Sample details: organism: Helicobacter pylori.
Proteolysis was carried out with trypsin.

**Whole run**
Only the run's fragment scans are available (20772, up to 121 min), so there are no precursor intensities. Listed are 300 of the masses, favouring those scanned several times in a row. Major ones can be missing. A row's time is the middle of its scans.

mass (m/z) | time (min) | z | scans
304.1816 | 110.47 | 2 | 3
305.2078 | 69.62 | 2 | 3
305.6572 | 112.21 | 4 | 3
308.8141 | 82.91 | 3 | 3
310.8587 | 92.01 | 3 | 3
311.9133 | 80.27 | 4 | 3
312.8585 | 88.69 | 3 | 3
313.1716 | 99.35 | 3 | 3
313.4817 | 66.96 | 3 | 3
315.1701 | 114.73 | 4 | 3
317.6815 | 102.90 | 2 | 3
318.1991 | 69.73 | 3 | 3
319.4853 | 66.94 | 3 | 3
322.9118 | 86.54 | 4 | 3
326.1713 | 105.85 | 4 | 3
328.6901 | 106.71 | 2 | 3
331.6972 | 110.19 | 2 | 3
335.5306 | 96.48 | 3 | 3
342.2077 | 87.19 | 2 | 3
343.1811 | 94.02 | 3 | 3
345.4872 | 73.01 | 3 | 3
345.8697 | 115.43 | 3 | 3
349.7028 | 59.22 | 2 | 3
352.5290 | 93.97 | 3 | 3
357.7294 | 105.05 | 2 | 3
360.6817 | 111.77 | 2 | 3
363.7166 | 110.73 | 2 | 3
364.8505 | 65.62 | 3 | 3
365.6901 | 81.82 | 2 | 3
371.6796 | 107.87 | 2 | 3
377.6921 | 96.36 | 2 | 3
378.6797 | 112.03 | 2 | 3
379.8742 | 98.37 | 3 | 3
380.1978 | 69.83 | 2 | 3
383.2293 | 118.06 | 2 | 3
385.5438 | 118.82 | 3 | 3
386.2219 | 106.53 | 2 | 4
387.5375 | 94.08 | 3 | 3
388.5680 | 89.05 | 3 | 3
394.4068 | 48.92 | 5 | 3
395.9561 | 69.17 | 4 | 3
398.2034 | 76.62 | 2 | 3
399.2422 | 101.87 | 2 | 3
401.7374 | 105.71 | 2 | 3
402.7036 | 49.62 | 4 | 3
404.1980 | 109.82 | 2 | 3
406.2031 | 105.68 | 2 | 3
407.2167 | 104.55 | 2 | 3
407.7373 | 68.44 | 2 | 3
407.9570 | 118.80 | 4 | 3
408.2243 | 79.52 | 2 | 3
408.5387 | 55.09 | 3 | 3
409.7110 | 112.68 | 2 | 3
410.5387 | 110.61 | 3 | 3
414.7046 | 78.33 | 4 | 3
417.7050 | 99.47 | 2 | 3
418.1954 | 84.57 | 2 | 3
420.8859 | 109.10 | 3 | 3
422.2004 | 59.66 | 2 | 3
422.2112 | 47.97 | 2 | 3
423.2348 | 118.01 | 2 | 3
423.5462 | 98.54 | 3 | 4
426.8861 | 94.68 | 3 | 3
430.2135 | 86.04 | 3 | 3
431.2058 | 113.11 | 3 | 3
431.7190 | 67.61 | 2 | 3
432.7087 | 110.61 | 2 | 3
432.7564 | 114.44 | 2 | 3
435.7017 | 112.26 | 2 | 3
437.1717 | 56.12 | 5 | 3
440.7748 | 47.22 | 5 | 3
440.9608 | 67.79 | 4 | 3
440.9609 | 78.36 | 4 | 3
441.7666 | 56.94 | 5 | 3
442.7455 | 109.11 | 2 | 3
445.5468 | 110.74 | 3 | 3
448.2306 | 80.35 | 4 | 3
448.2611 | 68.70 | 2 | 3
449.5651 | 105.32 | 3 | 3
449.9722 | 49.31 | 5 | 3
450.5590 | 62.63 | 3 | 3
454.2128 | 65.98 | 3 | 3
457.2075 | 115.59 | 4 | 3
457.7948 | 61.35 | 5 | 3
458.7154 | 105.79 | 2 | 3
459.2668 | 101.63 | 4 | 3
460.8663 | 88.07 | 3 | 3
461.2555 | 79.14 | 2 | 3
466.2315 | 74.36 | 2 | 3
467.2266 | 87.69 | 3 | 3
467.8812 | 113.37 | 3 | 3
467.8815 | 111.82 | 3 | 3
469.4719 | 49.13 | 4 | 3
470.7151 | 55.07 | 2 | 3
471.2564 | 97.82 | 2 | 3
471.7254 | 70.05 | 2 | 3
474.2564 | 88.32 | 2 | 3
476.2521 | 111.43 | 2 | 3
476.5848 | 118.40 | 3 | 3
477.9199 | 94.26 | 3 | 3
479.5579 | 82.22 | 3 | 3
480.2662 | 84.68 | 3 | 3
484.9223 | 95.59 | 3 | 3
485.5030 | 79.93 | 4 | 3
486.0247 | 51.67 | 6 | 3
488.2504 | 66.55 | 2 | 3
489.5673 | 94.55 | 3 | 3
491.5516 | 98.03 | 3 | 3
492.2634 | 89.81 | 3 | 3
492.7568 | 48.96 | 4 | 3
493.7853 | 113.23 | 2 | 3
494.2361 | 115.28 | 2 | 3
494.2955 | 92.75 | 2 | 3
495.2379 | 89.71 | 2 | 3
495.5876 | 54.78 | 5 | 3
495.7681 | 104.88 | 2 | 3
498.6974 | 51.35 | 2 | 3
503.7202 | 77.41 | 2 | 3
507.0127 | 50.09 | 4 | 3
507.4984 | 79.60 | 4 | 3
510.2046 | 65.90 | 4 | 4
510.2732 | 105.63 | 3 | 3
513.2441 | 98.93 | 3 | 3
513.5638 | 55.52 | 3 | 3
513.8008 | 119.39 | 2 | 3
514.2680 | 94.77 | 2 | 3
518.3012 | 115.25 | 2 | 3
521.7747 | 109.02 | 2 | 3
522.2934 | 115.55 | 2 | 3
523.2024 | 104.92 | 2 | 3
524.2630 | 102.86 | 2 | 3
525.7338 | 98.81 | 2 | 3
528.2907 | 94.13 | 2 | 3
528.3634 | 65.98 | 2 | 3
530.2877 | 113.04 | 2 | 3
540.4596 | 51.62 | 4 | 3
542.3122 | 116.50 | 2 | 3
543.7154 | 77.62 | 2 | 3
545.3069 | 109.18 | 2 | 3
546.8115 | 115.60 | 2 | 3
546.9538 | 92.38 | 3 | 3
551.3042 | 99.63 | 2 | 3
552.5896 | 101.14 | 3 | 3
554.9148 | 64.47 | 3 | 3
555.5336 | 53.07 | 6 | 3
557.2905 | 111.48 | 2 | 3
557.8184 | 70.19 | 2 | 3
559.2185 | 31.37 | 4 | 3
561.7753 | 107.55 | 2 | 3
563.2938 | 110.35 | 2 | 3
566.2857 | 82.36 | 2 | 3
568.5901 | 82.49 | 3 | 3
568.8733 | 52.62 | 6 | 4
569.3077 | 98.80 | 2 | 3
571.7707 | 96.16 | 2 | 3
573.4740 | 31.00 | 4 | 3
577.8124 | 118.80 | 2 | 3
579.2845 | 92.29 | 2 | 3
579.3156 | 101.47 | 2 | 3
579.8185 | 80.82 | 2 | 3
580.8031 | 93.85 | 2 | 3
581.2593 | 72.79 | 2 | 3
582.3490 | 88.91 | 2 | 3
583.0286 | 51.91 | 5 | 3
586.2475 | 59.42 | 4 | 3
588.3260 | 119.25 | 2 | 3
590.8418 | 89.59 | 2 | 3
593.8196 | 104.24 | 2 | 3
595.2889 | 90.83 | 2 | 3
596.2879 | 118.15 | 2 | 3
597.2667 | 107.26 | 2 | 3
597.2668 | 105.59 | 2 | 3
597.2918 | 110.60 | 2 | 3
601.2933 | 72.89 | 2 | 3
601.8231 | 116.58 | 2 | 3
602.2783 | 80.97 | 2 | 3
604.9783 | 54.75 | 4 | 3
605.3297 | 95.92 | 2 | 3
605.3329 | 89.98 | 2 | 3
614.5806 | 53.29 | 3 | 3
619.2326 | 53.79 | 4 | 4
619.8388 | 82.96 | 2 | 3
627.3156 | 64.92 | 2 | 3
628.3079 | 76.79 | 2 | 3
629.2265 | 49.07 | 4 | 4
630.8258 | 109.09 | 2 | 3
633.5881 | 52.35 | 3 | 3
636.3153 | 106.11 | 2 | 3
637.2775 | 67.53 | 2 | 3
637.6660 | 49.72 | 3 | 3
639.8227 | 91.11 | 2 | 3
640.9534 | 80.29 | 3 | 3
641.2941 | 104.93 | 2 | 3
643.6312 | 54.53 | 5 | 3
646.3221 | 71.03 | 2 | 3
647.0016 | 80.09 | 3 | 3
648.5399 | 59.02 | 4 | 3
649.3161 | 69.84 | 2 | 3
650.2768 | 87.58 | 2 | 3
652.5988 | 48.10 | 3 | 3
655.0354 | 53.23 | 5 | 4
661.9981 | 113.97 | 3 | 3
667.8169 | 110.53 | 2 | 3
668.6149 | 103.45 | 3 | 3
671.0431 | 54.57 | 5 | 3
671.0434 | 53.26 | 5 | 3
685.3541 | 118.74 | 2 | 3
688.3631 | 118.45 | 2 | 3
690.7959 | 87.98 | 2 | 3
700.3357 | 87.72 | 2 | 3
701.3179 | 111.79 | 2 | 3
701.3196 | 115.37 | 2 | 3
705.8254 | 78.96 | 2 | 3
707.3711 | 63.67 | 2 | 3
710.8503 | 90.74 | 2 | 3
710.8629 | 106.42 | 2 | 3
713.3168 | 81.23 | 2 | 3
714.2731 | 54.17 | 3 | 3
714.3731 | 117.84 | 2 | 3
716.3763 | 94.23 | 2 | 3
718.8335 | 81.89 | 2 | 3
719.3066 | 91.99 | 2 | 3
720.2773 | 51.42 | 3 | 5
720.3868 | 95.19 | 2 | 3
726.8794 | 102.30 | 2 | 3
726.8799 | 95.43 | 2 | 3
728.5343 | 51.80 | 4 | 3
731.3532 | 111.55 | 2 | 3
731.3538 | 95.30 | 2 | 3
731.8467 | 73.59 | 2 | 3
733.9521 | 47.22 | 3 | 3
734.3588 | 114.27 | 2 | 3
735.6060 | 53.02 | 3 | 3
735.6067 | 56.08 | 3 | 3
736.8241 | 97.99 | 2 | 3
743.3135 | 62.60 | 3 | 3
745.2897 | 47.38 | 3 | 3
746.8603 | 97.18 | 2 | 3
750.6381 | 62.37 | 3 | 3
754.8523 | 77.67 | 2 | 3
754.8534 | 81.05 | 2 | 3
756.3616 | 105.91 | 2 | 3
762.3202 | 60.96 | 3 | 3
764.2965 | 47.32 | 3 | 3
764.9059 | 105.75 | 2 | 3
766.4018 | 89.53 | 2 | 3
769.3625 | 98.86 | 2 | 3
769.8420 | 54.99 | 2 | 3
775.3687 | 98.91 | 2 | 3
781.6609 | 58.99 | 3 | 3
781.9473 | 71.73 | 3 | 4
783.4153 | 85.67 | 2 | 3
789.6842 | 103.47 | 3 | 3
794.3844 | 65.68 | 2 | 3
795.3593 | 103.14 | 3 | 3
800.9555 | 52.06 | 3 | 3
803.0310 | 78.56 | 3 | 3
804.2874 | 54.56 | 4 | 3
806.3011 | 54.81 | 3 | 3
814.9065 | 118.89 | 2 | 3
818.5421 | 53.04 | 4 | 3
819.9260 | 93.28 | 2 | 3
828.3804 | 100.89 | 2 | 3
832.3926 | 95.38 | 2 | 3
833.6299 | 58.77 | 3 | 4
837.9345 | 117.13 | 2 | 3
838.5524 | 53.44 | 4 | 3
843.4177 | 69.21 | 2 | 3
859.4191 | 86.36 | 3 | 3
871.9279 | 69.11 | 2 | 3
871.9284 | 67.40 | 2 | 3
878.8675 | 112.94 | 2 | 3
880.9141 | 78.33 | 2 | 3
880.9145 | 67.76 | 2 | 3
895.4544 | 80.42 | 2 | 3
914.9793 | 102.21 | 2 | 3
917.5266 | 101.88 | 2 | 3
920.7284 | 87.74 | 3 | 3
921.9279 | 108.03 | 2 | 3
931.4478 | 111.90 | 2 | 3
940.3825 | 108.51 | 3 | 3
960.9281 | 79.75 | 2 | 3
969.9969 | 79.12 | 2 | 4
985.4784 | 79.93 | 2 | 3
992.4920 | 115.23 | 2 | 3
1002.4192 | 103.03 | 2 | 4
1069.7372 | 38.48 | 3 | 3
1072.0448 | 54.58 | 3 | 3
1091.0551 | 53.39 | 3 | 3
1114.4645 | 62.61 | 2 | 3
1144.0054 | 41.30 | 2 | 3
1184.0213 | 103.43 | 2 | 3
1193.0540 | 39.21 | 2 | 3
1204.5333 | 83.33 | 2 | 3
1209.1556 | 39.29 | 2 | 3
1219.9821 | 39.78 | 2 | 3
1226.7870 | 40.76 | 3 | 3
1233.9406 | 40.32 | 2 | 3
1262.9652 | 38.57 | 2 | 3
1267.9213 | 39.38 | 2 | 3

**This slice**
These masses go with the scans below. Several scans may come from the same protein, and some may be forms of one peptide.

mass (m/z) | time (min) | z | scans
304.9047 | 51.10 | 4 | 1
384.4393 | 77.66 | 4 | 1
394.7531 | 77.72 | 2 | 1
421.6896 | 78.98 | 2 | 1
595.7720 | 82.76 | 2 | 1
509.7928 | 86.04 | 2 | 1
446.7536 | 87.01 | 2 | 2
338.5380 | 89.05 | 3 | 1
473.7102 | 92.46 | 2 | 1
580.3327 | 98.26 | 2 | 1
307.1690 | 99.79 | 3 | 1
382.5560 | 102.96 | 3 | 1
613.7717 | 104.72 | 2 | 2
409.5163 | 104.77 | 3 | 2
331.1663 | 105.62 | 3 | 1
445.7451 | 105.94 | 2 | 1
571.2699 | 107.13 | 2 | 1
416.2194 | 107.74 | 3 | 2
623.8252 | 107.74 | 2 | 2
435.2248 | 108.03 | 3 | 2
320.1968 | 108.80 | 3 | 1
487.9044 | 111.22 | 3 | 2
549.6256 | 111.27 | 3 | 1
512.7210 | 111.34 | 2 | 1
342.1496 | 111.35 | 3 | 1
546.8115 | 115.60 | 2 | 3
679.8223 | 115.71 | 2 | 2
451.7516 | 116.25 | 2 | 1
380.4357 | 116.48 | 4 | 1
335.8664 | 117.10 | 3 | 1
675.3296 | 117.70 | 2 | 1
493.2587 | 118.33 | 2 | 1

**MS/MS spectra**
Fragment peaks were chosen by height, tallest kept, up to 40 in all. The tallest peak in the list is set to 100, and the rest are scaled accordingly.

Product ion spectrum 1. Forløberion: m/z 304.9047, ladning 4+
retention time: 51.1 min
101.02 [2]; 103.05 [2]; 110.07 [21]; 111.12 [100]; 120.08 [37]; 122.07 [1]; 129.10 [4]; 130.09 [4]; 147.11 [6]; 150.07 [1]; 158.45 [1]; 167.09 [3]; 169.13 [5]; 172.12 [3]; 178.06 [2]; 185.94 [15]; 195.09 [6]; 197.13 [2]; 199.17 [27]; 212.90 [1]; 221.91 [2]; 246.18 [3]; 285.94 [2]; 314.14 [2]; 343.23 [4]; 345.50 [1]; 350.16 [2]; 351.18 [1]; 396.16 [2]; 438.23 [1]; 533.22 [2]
Peak assignments:
147.11  y1 +K
246.18  y2 +V
343.23  y3 +P
172.12  y3(2+)
438.23  y8(2+)
129.10  y1-18
130.09  y1-17
396.16  int(HGSN)
110.07  imm(H)
120.08  imm(F)
Proposed peptide: FGHHGSNHPVK [90%]
Source protein: Carbamoyl phosphate synthase small chain (carA, A0AB36KB58)

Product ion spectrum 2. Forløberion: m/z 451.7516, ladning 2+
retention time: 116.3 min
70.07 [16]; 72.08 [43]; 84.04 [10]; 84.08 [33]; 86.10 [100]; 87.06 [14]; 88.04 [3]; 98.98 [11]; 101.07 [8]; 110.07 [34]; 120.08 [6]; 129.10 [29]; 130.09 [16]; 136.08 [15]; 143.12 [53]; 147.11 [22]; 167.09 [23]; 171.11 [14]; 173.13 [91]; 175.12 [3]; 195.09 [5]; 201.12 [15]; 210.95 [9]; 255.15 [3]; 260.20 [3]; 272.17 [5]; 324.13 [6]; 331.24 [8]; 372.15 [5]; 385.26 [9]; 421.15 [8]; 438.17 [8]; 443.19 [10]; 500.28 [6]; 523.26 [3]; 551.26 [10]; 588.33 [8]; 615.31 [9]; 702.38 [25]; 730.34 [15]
Peak assignments:
147.11  y1 +K
260.20  y2 +L
331.24  y3 +A
588.33  y5 +EQ
702.38  y6 +N
201.12  b2 +SL
129.10  y1-18
130.09  y1-17
173.13  a2
372.15  int(NEQ)
443.19  int(NEQA)
84.04  imm(E-18)
84.08  imm(K-17)
86.10  imm(L/I)
87.06  imm(N)
101.07  imm(Q)
Proposed peptide: SLNEQALK [99%]
Source protein: Transcription-repair-coupling factor (mfd, Q9ZJ57)

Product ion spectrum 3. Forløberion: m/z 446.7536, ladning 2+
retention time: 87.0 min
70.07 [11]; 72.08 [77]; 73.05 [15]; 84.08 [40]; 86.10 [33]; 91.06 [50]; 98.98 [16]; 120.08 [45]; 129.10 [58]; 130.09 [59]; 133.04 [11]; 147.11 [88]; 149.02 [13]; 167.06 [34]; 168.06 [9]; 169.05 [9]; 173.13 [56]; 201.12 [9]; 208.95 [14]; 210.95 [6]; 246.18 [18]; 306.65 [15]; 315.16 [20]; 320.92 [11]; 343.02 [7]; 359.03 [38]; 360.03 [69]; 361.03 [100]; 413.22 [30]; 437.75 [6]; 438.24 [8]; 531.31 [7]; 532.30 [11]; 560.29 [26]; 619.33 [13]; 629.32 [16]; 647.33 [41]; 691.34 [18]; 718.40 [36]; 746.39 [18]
Peak assignments:
147.11  y1 +K
246.18  y2 +V
413.22  b4
560.29  b5 +F
647.33  b6 +S
746.39  b7 +V
129.10  y1-18
130.09  y1-17
629.32  b6-18
315.16  b6-18(2+)
619.33  a6
718.40  a7
437.75  p-18(2+)
438.24  p-17(2+)
72.08  imm(V)
84.08  imm(K-17)
120.08  imm(F)
Proposed peptide: RAANFSVK [98%]
Source protein: ORF6 (Q6PRF1)

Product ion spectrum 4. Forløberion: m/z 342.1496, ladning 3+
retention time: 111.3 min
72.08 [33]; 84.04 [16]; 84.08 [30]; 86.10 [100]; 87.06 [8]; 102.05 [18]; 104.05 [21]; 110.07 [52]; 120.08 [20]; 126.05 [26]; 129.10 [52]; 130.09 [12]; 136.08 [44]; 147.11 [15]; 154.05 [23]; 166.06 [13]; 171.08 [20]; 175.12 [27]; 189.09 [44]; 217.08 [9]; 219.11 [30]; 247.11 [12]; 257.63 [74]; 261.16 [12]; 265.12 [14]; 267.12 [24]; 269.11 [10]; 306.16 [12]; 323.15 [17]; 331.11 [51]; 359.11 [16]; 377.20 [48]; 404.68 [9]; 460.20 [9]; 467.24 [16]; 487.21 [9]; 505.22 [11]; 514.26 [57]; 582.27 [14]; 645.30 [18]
Peak assignments:
175.12  y1 +R
306.16  y2 +M
377.20  y3 +A
514.26  y4 +H
257.63  y4(2+)
645.30  y5 +M
323.15  y5(2+)
404.68  y6(2+) +Y
217.08  b2 +SE
460.20  y7-18(2+)
189.09  a2
269.11  int(MH)
84.04  imm(E-18)
102.05  imm(E)
104.05  imm(M)
110.07  imm(H)
136.08  imm(Y)
Proposed peptide: SEYMHAMR [99%]
Source protein: ORF6 (Q6PRF1)

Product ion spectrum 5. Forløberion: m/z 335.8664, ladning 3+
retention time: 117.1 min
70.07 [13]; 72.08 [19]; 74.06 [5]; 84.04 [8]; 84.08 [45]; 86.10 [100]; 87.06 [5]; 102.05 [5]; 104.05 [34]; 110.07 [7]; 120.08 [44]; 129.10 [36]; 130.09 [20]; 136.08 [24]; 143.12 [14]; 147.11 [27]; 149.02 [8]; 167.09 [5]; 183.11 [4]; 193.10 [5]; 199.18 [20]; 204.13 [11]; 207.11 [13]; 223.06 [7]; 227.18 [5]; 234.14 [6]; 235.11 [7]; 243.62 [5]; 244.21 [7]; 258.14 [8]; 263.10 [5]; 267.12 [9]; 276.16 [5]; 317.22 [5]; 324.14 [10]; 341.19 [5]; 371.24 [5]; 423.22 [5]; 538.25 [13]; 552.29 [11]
Peak assignments:
147.11  y1 +K
74.06  y1(2+)
341.19  y2 +H(cam)
552.29  y4 +PN
227.18  b2 +LL
129.10  y1-18
130.09  y1-17
199.18  a2
70.07  imm(P)
84.08  imm(K-17)
86.10  imm(L/I)
87.06  imm(N)
110.07  imm(H)
Proposed peptide: LLINPNH(cam)K [90%]
Source protein: a variant or close relative of Methyl-accepting chemotaxis protein (F7218_01955, A0A7K1NZ06)

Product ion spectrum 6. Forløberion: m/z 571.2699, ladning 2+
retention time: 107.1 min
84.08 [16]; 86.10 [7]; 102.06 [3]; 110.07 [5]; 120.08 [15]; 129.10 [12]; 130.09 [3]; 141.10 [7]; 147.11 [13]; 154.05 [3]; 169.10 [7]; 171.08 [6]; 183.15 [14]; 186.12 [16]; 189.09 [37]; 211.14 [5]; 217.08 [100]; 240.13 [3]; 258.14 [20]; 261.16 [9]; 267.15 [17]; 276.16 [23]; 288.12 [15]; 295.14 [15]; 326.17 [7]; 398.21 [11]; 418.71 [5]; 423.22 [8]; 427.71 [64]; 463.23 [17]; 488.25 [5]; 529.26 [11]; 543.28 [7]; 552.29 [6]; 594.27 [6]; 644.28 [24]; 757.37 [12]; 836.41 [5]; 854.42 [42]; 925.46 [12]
Peak assignments:
147.11  y1 +K
261.16  y3 +GG
398.21  y4 +H
529.26  y5 +M
644.28  y6 +D
757.37  y7 +I
854.42  y8 +P
427.71  y8(2+)
925.46  y9 +A
463.23  y9(2+)
217.08  b2 +SE
288.12  b3 +A
129.10  y1-18
130.09  y1-17
186.12  y2-18
836.41  y8-18
418.71  y8-18(2+)
189.09  a2
141.10  int(AP-28)
169.10  int(AP)
183.15  int(PI-28)
211.14  int(PI)
326.17  int(PID)
594.27  int(PIDMH)
84.08  imm(K-17)
86.10  imm(L/I)
102.06  imm(E)
110.07  imm(H)
Proposed peptide: SEAPIDMHGGK [99%]
Source protein: a variant or close relative of Cytochrome c biogenesis protein (ycf5, A0A377IPT2)

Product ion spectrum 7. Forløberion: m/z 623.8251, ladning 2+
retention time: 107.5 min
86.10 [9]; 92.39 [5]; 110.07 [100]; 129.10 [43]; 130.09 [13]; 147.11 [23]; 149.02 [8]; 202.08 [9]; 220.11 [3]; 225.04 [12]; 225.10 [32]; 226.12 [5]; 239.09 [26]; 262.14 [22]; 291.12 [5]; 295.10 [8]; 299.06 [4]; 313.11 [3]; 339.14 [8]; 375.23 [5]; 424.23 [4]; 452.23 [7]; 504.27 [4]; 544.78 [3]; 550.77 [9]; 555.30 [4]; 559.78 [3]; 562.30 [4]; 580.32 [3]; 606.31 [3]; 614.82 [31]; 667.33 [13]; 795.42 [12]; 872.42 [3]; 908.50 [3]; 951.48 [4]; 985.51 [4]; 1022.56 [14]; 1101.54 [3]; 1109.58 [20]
Peak assignments:
147.11  y1 +K
262.14  y2 +D
375.23  y3 +L
504.27  y4 +E
667.33  y5 +Y
795.42  y6 +K
908.50  y7 +I
1022.56  y8 +N
1109.58  y9 +S
555.30  y9(2+)
225.10  b2 +HS
339.14  b3 +N
452.23  b4 +I
580.32  b5 +K
872.42  b7 +YE
985.51  b8 +L
550.77  b9(2+) +D
129.10  y1-18
130.09  y1-17
562.30  b5-18
424.23  a4
614.82  p-18(2+)
202.08  int(SN)
86.10  imm(L/I)
110.07  imm(H)
Proposed peptide: HSNIKYELDK [99%]
Source protein: Inorganic pyrophosphatase (ppa, P56153)

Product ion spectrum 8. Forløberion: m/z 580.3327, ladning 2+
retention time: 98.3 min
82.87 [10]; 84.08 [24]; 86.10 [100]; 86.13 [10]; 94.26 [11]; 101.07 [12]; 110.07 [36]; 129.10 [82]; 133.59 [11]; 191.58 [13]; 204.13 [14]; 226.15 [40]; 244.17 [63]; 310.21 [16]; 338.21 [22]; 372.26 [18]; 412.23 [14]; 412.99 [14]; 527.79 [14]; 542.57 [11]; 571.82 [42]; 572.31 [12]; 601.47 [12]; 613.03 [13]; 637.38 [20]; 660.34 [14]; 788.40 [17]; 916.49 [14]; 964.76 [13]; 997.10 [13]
Peak assignments:
244.17  y2 +PK
372.26  y3 +K
637.38  y5 +HQ
338.21  b3 +(pyro)-QLI
660.34  b6 +ANH
788.40  b7 +Q
916.49  b8 +K
129.10  y1-18
226.15  y2-18
310.21  a3
571.82  p-17(2+)
84.08  imm(K-17)
86.10  imm(L/I)
101.07  imm(Q)
110.07  imm(H)
Proposed peptide: (pyro)-QLIANHQKPK [99%]
Source protein: a variant or close relative of Potassium channel protein (EGV97_02945, A0A1V3A3V3)

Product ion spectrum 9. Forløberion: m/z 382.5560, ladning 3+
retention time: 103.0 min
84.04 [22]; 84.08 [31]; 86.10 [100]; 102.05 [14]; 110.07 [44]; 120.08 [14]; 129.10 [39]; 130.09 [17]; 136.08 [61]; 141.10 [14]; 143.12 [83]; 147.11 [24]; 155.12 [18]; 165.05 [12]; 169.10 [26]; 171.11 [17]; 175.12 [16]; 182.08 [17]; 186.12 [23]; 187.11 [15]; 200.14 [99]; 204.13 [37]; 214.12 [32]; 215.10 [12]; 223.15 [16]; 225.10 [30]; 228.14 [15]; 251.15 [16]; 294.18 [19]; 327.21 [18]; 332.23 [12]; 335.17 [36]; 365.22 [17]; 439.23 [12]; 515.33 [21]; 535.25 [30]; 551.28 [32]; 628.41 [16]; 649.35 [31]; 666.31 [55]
Peak assignments:
147.11  y1 +K
332.23  y2 +K(cam)
649.35  y5 +STE
171.11  b2 +AV
129.10  y1-18
130.09  y1-17
143.12  a2
84.04  imm(E-18)
84.08  imm(K-17)
86.10  imm(L/I)
102.05  imm(E)
Proposed peptide: AVVNISTEK(cam)K [35%]; or anything else [65%]
Source protein: HtrA (htrA, A0A5P6A7K8), if the peptide is right

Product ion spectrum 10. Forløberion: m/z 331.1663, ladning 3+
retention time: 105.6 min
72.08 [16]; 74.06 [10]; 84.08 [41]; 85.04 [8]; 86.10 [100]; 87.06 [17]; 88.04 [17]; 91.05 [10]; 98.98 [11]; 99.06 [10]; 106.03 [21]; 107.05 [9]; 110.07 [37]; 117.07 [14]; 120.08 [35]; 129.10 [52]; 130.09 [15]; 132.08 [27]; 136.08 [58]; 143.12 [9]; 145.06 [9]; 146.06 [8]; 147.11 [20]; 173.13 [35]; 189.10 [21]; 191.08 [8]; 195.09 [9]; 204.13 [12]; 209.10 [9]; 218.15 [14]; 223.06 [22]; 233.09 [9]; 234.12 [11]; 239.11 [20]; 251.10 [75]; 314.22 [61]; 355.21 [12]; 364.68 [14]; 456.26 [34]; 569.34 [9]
Peak assignments:
147.11  y1 +K
74.06  y1(2+)
218.15  y2 +A
355.21  y3 +H
456.26  y4 +T
569.34  y5 +I
129.10  y1-18
130.09  y1-17
88.04  a1
251.10  a2
117.07  int(GS-28)
145.06  int(GS)
209.10  int(HA)
239.11  int(TH)
84.08  imm(K-17)
86.10  imm(L/I)
110.07  imm(H)
136.08  imm(Y)
Proposed peptide: DYGSITHAK [99%]
Source protein: DNA repair protein RecN (AA973_06615, A0A1A9H9U1)

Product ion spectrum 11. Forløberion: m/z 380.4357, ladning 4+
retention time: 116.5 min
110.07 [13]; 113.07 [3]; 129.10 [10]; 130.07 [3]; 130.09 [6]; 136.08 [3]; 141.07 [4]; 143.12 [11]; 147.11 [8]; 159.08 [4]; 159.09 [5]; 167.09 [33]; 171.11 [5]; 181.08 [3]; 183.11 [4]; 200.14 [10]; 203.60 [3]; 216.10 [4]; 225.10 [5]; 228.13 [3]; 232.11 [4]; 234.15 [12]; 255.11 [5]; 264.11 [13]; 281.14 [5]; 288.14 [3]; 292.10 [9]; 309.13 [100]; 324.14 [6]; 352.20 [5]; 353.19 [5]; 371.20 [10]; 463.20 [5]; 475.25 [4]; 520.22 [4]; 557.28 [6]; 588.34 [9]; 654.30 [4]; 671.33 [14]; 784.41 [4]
Peak assignments:
147.11  y1 +K
234.15  y2 +S
371.20  y3 +H
557.28  y4 +W
671.33  y5 +N
784.41  y6 +I
309.13  b2 +H(cam)N
203.60  b3(2+) +P
463.20  b4 +G
232.11  b4(2+)
520.22  b5 +G
129.10  y1-18
130.09  y1-17
353.19  y3-18
654.30  y5-17
292.10  b2-17
167.09  a1
281.14  a2
141.07  int(GT-18)
159.08  int(GT)
200.14  int(NI-28)
216.10  int(TN)
225.10  int(HS)
228.13  int(NI)
324.14  int(WH)
110.07  imm(H)
159.09  imm(W)
Proposed peptide: H(cam)NPGGTNINWHSK [40%]; or (cam)-HNPGGTNINWHSK [30%]; or anything else [30%]
Source protein: Hop family outer membrane protein HopE (hopE, A0A0L0Q522), if the peptide is right

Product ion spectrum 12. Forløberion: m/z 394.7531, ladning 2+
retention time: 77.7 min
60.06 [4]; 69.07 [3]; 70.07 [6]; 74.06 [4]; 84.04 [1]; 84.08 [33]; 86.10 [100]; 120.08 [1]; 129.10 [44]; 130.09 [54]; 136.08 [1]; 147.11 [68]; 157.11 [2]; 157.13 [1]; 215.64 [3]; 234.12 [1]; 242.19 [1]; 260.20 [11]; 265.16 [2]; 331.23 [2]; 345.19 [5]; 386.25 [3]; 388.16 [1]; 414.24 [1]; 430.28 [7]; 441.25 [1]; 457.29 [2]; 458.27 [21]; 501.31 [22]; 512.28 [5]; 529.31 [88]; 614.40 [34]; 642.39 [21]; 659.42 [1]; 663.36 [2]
Peak assignments:
147.11  y1 +K
260.20  y2 +I
331.23  y3 +A
345.19  b3 +RST
458.27  b4 +I
529.31  b5 +A
265.16  b5(2+)
642.39  b6 +I
129.10  y1-18
130.09  y1-17
242.19  y2-18
441.25  b4-17
512.28  b5-17
430.28  a4
501.31  a5
614.40  a6
74.06  imm(T)
84.08  imm(K-17)
86.10  imm(L/I)
Proposed peptide: RSTIAIK [90%]
Source protein: Phenylalanine--tRNA ligase beta subunit (pheT, A0AAE7P5K8)

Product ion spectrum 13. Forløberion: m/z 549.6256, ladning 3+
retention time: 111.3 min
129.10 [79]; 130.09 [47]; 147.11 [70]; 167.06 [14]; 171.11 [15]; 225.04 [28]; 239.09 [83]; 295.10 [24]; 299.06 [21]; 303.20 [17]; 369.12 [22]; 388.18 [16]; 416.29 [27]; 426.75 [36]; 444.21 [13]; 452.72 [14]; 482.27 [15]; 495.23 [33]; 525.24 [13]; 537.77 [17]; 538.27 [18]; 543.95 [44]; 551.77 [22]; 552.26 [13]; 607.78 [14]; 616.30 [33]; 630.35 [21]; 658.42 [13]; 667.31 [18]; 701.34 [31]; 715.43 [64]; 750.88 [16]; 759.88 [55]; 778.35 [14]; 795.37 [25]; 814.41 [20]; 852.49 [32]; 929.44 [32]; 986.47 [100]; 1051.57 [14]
Peak assignments:
147.11  y1 +K
303.20  y3 +GV
416.29  y4 +L
658.42  y6 +IE
715.43  y7 +G
852.49  y8 +H
426.75  y8(2+)
1051.57  y10 +AQ
630.35  y12(2+) +HA
759.88  y15(2+) +GSD
388.18  b4
525.24  b5 +H
667.31  b7 +AA
795.37  b8 +Q
495.23  b10(2+) +HG
551.77  b11(2+) +I
616.30  b12(2+) +E
701.34  b14(2+) +LG
750.88  b15(2+) +V
129.10  y1-18
130.09  y1-17
482.27  y9-17(2+)
778.35  b8-17
607.78  b12-17(2+)
543.95  p-17(3+)
171.11  int(GI)
Proposed peptide: KGSDHAAQHGIELGVK [99%]
Source protein: Helicobacter outer membrane protein (HPATCC43504_01426, A0AAD1DCL8)

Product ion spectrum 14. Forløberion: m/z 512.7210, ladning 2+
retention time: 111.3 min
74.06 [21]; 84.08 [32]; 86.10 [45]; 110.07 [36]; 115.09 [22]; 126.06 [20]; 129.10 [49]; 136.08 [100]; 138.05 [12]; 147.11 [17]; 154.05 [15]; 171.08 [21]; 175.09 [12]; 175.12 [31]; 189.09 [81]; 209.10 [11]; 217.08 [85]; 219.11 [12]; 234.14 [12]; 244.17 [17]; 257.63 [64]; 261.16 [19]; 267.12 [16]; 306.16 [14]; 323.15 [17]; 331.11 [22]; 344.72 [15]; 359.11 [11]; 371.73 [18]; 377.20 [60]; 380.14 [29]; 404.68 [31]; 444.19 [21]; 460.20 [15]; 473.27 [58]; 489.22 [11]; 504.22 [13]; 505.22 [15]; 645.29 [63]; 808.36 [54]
Same neutral mass as scan 4, at another charge and at about the same time. Shared peaks include scan 4's b2, y1, y2, y3, y4(2+), y5, y5(2+) and y6(2+).
Peak assignments:
175.12  y1 +R
306.16  y2 +M
377.20  y3 +A
257.63  y4(2+) +H
645.29  y5 +M
323.15  y5(2+)
808.36  y6 +Y
404.68  y6(2+)
217.08  b2 +SE
380.14  b3 +Y
460.20  y7-18(2+)
189.09  a2
209.10  int(HA)
110.07  imm(H)
136.08  imm(Y)
Proposed peptide: SEYMHAMR [99%]
Source protein: ORF6 (Q6PRF1)

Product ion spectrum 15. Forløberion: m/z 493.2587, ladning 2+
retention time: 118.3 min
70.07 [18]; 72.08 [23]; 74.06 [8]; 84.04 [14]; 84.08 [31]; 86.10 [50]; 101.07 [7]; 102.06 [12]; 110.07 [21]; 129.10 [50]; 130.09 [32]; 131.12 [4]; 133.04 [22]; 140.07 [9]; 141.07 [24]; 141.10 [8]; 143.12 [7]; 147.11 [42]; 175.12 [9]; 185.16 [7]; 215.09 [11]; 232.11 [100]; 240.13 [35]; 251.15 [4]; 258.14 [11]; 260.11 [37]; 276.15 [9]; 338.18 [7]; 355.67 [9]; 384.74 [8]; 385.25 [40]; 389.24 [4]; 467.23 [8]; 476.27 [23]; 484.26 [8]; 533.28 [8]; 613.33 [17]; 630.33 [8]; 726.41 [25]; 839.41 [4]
Peak assignments:
147.11  y1 +K
276.15  y2 +E
389.24  y3 +L
476.27  y4 +S
613.33  y5 +H
726.41  y6 +I
260.11  b2 +C(cam)V
839.41  b7
129.10  y1-18
130.09  y1-17
258.14  y2-18
133.04  a1
232.11  a2
484.26  p-18(2+)
251.15  int(IH)
338.18  int(IHS)
467.23  int(HSLE)
72.08  imm(V)
84.04  imm(E-18)
84.08  imm(K-17)
86.10  imm(L/I)
102.06  imm(E)
110.07  imm(H)
Proposed peptide: C(cam)VIHSLEK [99%]
Source protein: Phenylalanine--tRNA ligase beta subunit (pheT, A0AAE7P5K8)

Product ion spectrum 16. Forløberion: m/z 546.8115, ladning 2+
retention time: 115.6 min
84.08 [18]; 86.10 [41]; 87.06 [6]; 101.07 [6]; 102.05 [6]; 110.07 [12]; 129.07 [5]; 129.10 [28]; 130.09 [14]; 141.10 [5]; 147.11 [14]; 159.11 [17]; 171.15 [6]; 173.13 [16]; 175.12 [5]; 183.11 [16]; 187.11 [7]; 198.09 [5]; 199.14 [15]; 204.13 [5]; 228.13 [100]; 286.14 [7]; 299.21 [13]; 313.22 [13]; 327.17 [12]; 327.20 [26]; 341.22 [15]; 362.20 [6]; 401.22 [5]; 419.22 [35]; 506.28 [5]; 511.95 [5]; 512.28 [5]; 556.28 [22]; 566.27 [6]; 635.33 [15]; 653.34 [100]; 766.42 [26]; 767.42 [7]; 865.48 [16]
Peak assignments:
147.11  y1 +K
204.13  y2 +G
766.42  y6
865.48  y7 +V
228.13  b2 +VQ
327.20  b3 +V
129.10  y1-18
130.09  y1-17
187.11  y2-17
299.21  a3
84.08  imm(K-17)
101.07  imm(Q)
Proposed peptide: VQVRDYKGK [50%]; or anything else [50%]
Source protein: Uncharacterized protein (F7218_05550, A0A7K1P1F8), if the peptide is right

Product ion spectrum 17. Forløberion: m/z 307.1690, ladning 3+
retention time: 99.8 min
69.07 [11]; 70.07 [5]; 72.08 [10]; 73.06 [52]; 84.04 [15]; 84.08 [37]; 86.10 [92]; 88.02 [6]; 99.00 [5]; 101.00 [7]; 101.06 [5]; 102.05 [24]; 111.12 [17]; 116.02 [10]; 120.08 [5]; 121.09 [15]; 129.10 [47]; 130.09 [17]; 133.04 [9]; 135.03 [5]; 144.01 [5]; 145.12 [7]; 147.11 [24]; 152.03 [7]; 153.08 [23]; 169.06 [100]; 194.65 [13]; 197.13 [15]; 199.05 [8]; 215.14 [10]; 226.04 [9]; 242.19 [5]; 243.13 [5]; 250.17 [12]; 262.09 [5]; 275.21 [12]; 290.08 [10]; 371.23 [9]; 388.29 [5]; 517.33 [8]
Peak assignments:
147.11  y1 +K
275.21  y2 +K
388.29  y3 +I
194.65  y3(2+)
517.33  y4 +E
290.08  b2 +C(cam)E
129.10  y1-18
130.09  y1-17
250.17  y4-18(2+)
371.23  y6-18(2+)
133.04  a1
262.09  a2
84.04  imm(E-18)
84.08  imm(K-17)
86.10  imm(L/I)
102.05  imm(E)
Proposed peptide: C(cam)EIEIKK [99%]
Source protein: tRNA (guanine-N(7)-)-methyltransferase (trmB, A0AAE7P7W1)

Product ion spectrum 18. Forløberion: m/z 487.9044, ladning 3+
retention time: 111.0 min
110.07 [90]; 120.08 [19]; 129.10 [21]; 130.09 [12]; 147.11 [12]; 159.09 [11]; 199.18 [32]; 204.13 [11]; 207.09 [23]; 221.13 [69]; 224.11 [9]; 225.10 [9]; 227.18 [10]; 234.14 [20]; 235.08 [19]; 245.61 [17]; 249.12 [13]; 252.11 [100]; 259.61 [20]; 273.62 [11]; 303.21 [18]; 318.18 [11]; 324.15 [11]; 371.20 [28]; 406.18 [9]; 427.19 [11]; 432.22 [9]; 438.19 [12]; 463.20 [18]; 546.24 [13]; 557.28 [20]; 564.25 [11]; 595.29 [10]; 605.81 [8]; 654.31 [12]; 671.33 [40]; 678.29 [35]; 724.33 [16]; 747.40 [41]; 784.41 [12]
Peak assignments:
147.11  y1 +K
234.14  y2 +S
371.20  y3 +H
557.28  y4 +W
671.33  y5 +N
784.41  y6 +I
605.81  y11(2+)
252.11  b2 +HN
406.18  b4 +PG
463.20  b5 +G
564.25  b6 +T
678.29  b7 +N
129.10  y1-18
130.09  y1-17
235.08  b2-17
546.24  b6-18
273.62  b6-18(2+)
224.11  a2
207.09  int(HS-18)
225.10  int(HS)
324.15  int(WH)
427.19  int(PGGTN)
438.19  int(NWH)
110.07  imm(H)
159.09  imm(W)
Proposed peptide: HNPGGTNINWHSK [99%]
Source protein: Hop family outer membrane protein HopE (hopE, A0A0L0Q522)

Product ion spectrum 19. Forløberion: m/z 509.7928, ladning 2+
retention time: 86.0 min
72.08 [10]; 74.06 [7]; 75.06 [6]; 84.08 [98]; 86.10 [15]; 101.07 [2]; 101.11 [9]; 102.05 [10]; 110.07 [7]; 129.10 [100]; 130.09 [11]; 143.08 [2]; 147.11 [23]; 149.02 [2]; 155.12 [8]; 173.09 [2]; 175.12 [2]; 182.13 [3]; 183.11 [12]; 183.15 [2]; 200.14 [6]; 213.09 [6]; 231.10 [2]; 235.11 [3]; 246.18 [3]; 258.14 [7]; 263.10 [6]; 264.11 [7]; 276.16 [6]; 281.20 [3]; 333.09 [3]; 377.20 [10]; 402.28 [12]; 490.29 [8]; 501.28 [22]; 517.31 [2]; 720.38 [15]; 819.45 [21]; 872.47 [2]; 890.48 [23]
Peak assignments:
147.11  y1 +K
276.16  y2 +E
377.20  y3 +T
490.29  y4 +L
720.38  y6 +TE
819.45  y7 +V
890.48  y8 +A
200.14  b2 +KA
872.47  b8
129.10  y1-18
130.09  y1-17
258.14  y2-18
182.13  b2-18
183.11  b2-17
281.20  b3-18
101.11  a1
501.28  p-17(2+)
213.09  int(TE-18)
231.10  int(TE)
72.08  imm(V)
74.06  imm(T)
84.08  imm(K-17)
86.10  imm(L/I)
102.05  imm(E)
Proposed peptide: KAVTELTEK [99%]
Source protein: Neuraminyllactose-binding hemagglutinin (HPKE_06580, A0A7G1HMQ8)

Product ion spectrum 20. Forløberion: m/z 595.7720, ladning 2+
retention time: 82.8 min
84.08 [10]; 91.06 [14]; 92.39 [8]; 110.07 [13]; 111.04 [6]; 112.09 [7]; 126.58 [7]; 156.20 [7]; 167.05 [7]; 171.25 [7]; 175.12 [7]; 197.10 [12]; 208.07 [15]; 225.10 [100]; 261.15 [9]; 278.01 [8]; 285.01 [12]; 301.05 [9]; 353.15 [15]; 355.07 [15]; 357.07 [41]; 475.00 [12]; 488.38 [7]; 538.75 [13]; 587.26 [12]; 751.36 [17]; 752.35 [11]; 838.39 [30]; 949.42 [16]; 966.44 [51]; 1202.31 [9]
Peak assignments:
175.12  y1 +R
751.36  y6
838.39  y7 +S
966.44  y8 +Q
225.10  b2 +SH
353.15  b3 +Q
949.42  y8-17
197.10  a2
587.26  p-17(2+)
110.07  imm(H)
112.09  imm(R-17)
Proposed peptide: SHQSPMYNAR [90%]
Source protein: Replication restart protein PriA (priA, O25149)

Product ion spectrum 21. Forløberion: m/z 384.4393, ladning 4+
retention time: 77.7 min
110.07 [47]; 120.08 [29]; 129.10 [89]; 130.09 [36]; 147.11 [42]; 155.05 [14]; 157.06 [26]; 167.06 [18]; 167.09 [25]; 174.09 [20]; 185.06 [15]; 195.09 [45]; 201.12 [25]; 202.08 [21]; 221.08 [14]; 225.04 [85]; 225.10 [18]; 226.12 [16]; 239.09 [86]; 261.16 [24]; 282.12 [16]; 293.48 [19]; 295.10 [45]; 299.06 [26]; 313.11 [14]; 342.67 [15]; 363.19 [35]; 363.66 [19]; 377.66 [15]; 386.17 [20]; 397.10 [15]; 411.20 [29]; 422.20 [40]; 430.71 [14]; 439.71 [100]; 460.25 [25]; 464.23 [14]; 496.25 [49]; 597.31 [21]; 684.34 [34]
Peak assignments:
147.11  y1 +K
261.16  y2 +N
460.25  y4 +AQ
597.31  y5 +H
684.34  y6 +S
342.67  y6(2+)
411.20  y7(2+) +H
439.71  y8(2+) +G
293.48  y8(3+)
496.25  y9(2+) +I
202.08  b2 +NS
129.10  y1-18
130.09  y1-17
430.71  y8-18(2+)
185.06  b2-17
174.09  a2
167.09  int(GH-28)
195.09  int(GH)
225.10  int(HS)
282.12  int(GHS)
110.07  imm(H)
Proposed peptide: NSNDLIGHSHAQNK [99%]
Source protein: 7-cyano-7-deazaguanine synthase (queC, O25356)

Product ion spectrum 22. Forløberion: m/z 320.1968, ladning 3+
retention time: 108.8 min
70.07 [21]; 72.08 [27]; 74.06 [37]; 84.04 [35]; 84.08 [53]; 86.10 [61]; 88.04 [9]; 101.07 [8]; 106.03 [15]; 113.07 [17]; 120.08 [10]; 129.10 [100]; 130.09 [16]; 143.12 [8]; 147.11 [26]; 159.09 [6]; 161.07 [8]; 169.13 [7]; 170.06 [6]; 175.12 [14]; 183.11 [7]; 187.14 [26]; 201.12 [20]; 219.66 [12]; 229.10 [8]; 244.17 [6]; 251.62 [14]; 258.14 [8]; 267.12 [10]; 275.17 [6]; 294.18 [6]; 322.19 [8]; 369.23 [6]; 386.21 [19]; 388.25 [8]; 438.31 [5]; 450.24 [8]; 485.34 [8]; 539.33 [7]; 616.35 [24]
Peak assignments:
147.11  y1 +K
74.06  y1(2+)
275.17  y2 +Q
388.25  y3 +L
616.35  y5 +PM
129.10  y1-18
130.09  y1-17
258.14  y2-17
187.14  a2
70.07  imm(P)
84.04  imm(Q-17)
84.08  imm(K-17)
86.10  imm(L/I)
101.07  imm(Q)
Proposed peptide: TIKPMLQK [95%]
Source protein: Acriflavin resistance protein (B0X41_04870, A0AB36KC38)

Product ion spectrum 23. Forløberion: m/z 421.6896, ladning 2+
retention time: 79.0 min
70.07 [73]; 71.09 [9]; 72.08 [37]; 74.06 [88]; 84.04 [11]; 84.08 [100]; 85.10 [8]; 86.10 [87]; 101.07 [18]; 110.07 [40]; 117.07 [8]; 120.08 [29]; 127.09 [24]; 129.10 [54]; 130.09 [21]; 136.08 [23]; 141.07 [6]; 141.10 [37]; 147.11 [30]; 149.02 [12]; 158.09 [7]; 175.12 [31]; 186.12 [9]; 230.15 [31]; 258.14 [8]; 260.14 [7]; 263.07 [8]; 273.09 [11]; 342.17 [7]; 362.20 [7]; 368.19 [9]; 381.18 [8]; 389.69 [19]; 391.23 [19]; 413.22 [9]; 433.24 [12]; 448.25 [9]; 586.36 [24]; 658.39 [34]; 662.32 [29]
Peak assignments:
147.11  y1 +K
362.20  y3 +SQ
433.24  y4 +A
263.07  b2 +M(ox)D
129.10  y1-18
130.09  y1-17
258.14  y2-17
389.69  p-64(2+)
84.04  imm(Q-17)
84.08  imm(K-17)
101.07  imm(Q)
120.08  imm(F)
Proposed peptide: M(ox)DFASQK [90%]
Source protein: Outer membrane efflux protein (HPATCC43504_00042, A0AAD1G2Z6)

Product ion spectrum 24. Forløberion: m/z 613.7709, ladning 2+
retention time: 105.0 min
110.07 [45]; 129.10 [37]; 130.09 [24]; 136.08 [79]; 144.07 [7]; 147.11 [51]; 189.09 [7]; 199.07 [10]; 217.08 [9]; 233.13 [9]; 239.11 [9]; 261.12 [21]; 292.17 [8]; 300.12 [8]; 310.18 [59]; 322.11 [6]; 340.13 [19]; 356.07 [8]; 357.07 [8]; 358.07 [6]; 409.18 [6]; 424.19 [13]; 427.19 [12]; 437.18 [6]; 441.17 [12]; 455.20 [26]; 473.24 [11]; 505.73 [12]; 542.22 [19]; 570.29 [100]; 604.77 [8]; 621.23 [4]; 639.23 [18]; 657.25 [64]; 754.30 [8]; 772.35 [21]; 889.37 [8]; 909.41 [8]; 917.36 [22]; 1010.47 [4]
Peak assignments:
147.11  y1 +K
310.18  y2 +Y
473.24  y3 +Y
570.29  y4 +P
772.35  y6 +SD
909.41  y7 +H
455.20  y7(2+)
1010.47  y8 +T
505.73  y8(2+)
217.08  b2 +DT
542.22  b5 +THS
657.25  b6 +D
754.30  b7 +P
917.36  b8 +Y
129.10  y1-18
130.09  y1-17
292.17  y2-18
199.07  b2-18
300.12  b3-18
437.18  b4-18
639.23  b6-18
189.09  a2
889.37  a8
604.77  p-18(2+)
233.13  int(PY-28)
239.11  int(TH)
261.12  int(PY)
322.11  int(HSD-18)
340.13  int(HSD)
424.19  int(PYY)
427.19  int(TTHS)
441.17  int(THSD)
110.07  imm(H)
136.08  imm(Y)
Proposed peptide: DTTHSDPYYK [99%]
Source protein: Methyl-accepting chemotaxis protein (F7218_01955, A0A7K1NZ06)

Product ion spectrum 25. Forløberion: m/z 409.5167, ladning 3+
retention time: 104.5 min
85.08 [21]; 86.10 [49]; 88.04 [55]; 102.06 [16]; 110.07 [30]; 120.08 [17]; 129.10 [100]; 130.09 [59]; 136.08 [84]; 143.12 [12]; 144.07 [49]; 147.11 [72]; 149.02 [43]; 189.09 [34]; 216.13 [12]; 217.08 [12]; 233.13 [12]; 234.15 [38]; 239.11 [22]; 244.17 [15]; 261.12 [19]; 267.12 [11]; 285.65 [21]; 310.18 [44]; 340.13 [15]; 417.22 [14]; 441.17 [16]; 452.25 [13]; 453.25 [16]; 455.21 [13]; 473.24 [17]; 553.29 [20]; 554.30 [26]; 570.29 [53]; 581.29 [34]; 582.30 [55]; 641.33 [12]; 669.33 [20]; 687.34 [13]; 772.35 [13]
Same neutral mass as scan 24, in a different charge state and at about the same time. The peaks in common include that scan's b2, y1, y2, y3, y4, y6 and y7(2+).
Peak assignments:
147.11  y1 +K
310.18  y2 +Y
473.24  y3 +Y
570.29  y4 +P
285.65  y4(2+)
772.35  y6 +SD
455.21  y7(2+) +H
217.08  b2 +DT
129.10  y1-18
130.09  y1-17
88.04  a1
189.09  a2
233.13  int(PY-28)
239.11  int(TH)
261.12  int(PY)
340.13  int(HSD)
441.17  int(THSD)
110.07  imm(H)
136.08  imm(Y)
Proposed peptide: DTTHSDPYYK [99%]
Source protein: Methyl-accepting chemotaxis protein (F7218_01955, A0A7K1NZ06)

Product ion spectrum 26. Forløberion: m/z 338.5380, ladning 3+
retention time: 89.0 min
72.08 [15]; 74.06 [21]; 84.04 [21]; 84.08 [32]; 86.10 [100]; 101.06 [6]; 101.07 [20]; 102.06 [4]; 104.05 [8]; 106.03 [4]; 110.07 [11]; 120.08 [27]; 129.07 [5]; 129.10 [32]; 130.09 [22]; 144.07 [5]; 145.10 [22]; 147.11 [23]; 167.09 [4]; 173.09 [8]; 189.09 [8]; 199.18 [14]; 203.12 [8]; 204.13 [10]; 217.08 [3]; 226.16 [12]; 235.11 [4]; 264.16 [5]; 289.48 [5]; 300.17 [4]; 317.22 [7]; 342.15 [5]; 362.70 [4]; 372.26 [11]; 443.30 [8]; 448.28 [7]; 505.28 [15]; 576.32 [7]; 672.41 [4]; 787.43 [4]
Peak assignments:
147.11  y1 +K
74.06  y1(2+)
372.26  y3 +PK
443.30  y4 +A
672.41  y6 +TQ
787.43  y7 +D
129.10  y1-18
130.09  y1-17
199.18  a2
84.04  imm(Q-17)
84.08  imm(K-17)
86.10  imm(L/I)
101.07  imm(Q)
Proposed peptide: LLDTQAPKK [99%]
Source protein: DEAD-box ATP-dependent RNA helicase RhpA (rhpA, O25029)

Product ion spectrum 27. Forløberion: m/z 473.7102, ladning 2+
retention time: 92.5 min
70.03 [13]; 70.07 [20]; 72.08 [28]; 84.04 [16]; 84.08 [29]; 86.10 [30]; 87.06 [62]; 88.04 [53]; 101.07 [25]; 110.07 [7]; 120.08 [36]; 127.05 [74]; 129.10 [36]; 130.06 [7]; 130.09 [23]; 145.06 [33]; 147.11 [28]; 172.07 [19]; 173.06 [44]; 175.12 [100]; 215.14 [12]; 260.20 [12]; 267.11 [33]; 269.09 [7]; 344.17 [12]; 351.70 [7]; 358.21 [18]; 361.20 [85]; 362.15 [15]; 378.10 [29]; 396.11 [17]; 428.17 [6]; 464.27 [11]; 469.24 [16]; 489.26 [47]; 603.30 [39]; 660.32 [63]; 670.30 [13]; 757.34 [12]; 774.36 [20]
Peak assignments:
175.12  y1 +R
361.20  y2 +W
489.26  y3 +Q
603.30  y4 +N
660.32  y5 +G
774.36  y6 +N
173.06  b2 +GD
344.17  y2-17
757.34  y6-17
269.09  b3-18
145.06  a2
84.04  imm(Q-17)
87.06  imm(N)
88.04  imm(D)
101.07  imm(Q)
Proposed peptide: GDNGNQWR [99%]
Source protein: a variant or close relative of Methyl-accepting chemotaxis protein (F7218_01955, A0A7K1NZ06)

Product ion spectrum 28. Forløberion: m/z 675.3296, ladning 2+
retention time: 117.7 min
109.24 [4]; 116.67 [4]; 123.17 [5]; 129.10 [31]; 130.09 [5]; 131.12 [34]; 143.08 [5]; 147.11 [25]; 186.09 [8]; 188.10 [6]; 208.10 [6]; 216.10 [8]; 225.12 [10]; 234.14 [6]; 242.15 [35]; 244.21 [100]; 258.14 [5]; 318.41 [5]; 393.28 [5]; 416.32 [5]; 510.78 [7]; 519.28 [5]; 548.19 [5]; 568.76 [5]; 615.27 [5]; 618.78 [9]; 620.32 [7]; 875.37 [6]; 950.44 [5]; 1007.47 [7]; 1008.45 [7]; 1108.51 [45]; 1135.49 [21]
Peak assignments:
147.11  y1 +K
234.14  y2 +S
519.28  y5 +GLD
620.32  y6 +T
950.44  y9 +DNT
1007.47  y10 +G
1108.51  y11 +T
242.15  b2 +LQ
129.10  y1-18
130.09  y1-17
225.12  b2-17
Proposed peptide: LQTGDNTTGLDSK [99%]
Source protein: Uncharacterized protein (F7218_05550, A0A7K1P1F8)

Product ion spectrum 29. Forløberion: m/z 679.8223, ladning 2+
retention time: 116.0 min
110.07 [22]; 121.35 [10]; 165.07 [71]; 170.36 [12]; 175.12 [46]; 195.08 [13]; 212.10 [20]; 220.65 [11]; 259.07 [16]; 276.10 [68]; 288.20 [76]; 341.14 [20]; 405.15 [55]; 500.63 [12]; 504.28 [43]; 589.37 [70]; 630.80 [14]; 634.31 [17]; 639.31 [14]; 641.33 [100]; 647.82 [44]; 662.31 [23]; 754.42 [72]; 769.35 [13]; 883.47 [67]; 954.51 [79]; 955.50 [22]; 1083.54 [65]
Peak assignments:
175.12  y1 +R
288.20  y2 +I
504.28  y4 +SE
641.33  y5 +H
754.42  y6 +I
883.47  y7 +E
954.51  y8 +A
1083.54  y9 +E
276.10  b2 +M(ox)Q
405.15  b3 +E
212.10  b2-64
259.07  b2-17
341.14  b3-64
647.82  p-64(2+)
110.07  imm(H)
Proposed peptide: M(ox)QEAEIHSEIR [99%]
Source protein: Uncharacterized protein (F7218_05550, A0A7K1P1F8)

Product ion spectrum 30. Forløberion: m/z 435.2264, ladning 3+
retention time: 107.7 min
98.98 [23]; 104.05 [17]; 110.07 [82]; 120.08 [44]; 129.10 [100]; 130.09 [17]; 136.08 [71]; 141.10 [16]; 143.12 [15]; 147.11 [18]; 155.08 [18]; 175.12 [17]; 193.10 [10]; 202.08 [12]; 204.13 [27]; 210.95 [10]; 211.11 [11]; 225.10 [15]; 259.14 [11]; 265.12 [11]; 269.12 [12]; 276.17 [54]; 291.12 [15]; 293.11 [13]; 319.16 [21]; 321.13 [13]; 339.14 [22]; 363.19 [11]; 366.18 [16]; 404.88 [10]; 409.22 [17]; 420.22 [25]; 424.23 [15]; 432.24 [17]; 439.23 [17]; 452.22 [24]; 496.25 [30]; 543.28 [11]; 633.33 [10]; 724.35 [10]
Relative to scan 7, this peptide measures about 57.02 Da heavier. Shared peaks include that scan's b2, b3, b4 and y1. Moved by the same mass: that scan's y2 to 319.16, y3 to 432.24, y5 to 724.35.
Peak assignments:
147.11  y1 +K
319.16  y2 +D(cam)
432.24  y3 +L
724.35  y5 +YE
225.10  b2 +HS
339.14  b3 +N
452.22  b4 +I
129.10  y1-18
130.09  y1-17
543.28  y4-18
321.13  b3-18
363.19  b6-18(2+)
424.23  a4
110.07  imm(H)
136.08  imm(Y)
Proposed peptide: HSNIKYELD(cam)K [75%]; or anything else [25%]
Source protein: Inorganic pyrophosphatase (ppa, P56153), if the peptide is right

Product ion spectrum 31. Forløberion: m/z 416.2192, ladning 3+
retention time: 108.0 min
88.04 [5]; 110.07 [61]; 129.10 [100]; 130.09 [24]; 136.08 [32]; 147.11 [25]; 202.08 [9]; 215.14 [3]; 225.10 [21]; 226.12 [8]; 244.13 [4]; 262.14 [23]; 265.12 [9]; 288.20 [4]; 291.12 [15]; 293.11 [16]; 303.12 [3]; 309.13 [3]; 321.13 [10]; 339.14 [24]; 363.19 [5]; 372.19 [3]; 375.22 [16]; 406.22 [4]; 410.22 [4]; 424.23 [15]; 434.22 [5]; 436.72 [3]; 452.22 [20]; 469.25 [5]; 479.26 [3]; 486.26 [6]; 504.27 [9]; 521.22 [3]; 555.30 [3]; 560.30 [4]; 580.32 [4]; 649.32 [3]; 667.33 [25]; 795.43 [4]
Same neutral mass as scan 7, at another charge. The peaks in common include scan 7's b5, y1, y2, y3, y4, y5, y6 and y9(2+).
Peak assignments:
147.11  y1 +K
262.14  y2 +D
375.22  y3 +L
504.27  y4 +E
667.33  y5 +Y
795.43  y6 +K
555.30  y9(2+) +SNI
225.10  b2 +HS
339.14  b3 +N
452.22  b4 +I
580.32  b5 +K
372.19  b6(2+) +Y
436.72  b7(2+) +E
129.10  y1-18
130.09  y1-17
244.13  y2-18
486.26  y4-18
649.32  y5-18
321.13  b3-18
434.22  b4-18
363.19  b6-18(2+)
424.23  a4
410.22  p-18(3+)
202.08  int(SN)
265.12  int(YE-28)
293.11  int(YE)
521.22  int(YELD)
88.04  imm(D)
110.07  imm(H)
136.08  imm(Y)
Proposed peptide: HSNIKYELDK [99%]
Source protein: Inorganic pyrophosphatase (ppa, P56153)

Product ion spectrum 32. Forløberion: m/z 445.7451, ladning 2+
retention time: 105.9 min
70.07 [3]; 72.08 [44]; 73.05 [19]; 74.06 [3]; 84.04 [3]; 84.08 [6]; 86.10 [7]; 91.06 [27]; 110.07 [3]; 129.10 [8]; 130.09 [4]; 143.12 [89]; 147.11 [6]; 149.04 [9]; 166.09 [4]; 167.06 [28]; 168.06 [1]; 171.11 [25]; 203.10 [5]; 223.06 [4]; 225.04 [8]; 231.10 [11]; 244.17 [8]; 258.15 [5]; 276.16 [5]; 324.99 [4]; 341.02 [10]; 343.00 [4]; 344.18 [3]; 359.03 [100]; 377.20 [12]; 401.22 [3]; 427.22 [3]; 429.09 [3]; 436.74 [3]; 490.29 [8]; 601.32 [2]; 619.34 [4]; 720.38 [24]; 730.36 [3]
Relative to scan 19, this peptide measures about 128.10 Da lighter. Recurring here: that scan's y1, y2, y3, y4 and y6.
Peak assignments:
147.11  y1 +K
276.16  y2 +E
377.20  y3 +T
490.29  y4 +L
720.38  y6 +TE
171.11  b2 +AV
129.10  y1-18
130.09  y1-17
258.15  y2-18
601.32  y5-18
401.22  y7-18(2+)
143.12  a2
244.17  a3
436.74  p-18(2+)
203.10  int(TE-28)
231.10  int(TE)
344.18  int(TEL)
72.08  imm(V)
74.06  imm(T)
84.04  imm(E-18)
84.08  imm(K-17)
86.10  imm(L/I)
Proposed peptide: AVTELTEK [99%]
Source protein: Neuraminyllactose-binding hemagglutinin (HPKE_06580, A0A7G1HMQ8)

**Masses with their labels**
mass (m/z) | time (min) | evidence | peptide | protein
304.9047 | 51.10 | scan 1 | FGHHGSNHPVK | carA
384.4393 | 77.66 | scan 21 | NSNDLIGHSHAQNK | queC
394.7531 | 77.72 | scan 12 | RSTIAIK | pheT
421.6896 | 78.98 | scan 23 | M(ox)DFASQK | Outer membrane efflux protein (A0AAD1G2Z6)
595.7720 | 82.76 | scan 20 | SHQSPMYNAR | priA
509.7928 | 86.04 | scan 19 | KAVTELTEK | Neuraminyllactose-binding hemagglutinin (A0A7G1HMQ8)
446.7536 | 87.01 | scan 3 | RAANFSVK | ORF6 (Q6PRF1)
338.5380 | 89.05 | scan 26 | LLDTQAPKK | rhpA
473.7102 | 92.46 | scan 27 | GDNGNQWR | a variant or close relative of Methyl-accepting chemotaxis protein (A0A7K1NZ06)
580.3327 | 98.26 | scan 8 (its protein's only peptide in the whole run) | (pyro)-QLIANHQKPK | a variant or close relative of Potassium channel protein (A0A1V3A3V3) (rests on one peptide)
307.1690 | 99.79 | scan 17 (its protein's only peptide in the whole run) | C(cam)EIEIKK | trmB (rests on one peptide)
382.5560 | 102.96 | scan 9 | AVVNISTEK(cam)K (only a guess) | htrA, if the peptide is right
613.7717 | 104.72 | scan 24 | DTTHSDPYYK | Methyl-accepting chemotaxis protein (A0A7K1NZ06)
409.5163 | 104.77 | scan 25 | DTTHSDPYYK | Methyl-accepting chemotaxis protein (A0A7K1NZ06)
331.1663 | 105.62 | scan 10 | DYGSITHAK | DNA repair protein RecN (A0A1A9H9U1)
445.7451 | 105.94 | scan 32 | AVTELTEK | Neuraminyllactose-binding hemagglutinin (A0A7G1HMQ8)
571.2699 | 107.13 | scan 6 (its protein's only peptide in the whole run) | SEAPIDMHGGK | a variant or close relative of ycf5 (rests on one peptide)
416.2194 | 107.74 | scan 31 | HSNIKYELDK | ppa
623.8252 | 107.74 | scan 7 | HSNIKYELDK | ppa
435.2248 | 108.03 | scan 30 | HSNIKYELD(cam)K (uncertain) | ppa, if the peptide is right
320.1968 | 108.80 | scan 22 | TIKPMLQK | Acriflavin resistance protein (A0AB36KC38)
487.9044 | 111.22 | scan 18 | HNPGGTNINWHSK | hopE
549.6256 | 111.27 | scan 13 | KGSDHAAQHGIELGVK | Helicobacter outer membrane protein (A0AAD1DCL8)
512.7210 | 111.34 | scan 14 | SEYMHAMR | ORF6 (Q6PRF1)
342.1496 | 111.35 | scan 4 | SEYMHAMR | ORF6 (Q6PRF1)
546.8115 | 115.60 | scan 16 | VQVRDYKGK (uncertain) | Uncharacterized protein (A0A7K1P1F8), if the peptide is right
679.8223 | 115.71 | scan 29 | M(ox)QEAEIHSEIR | Uncharacterized protein (A0A7K1P1F8)
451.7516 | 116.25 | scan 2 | SLNEQALK | mfd
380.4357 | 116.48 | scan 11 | H(cam)NPGGTNINWHSK (only a guess) | hopE, if the peptide is right
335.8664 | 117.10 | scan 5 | LLINPNH(cam)K | a variant or close relative of Methyl-accepting chemotaxis protein (A0A7K1NZ06)
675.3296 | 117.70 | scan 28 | LQTGDNTTGLDSK | Uncharacterized protein (A0A7K1P1F8)
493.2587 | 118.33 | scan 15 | C(cam)VIHSLEK | pheT

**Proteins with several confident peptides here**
- Scans 3, 4 and 14: 2 peptides of ORF6 (Q6PRF1). These scans cover residues 208-215 and 248-255 of its 257 residues.
- Scans 5, 24, 25 and 27: 3 peptides of Methyl-accepting chemotaxis protein (F7218_01955, A0A7K1NZ06) or of its close relatives.
- Scans 12 and 15: 2 peptides of Phenylalanine--tRNA ligase beta subunit (pheT, A0AAE7P5K8). These scans cover residues 291-297 and 729-736 of its 764 residues.
- Scans 19 and 32: 2 peptides of Neuraminyllactose-binding hemagglutinin (HPKE_06580, A0A7G1HMQ8). These scans cover residues 246-254 of its 279 residues.
- Scans 28 and 29: 2 peptides of Uncharacterized protein (F7218_05550, A0A7K1P1F8). These scans cover residues 66-76 and 108-120 of its 183 residues. Scan 16 may belong here too.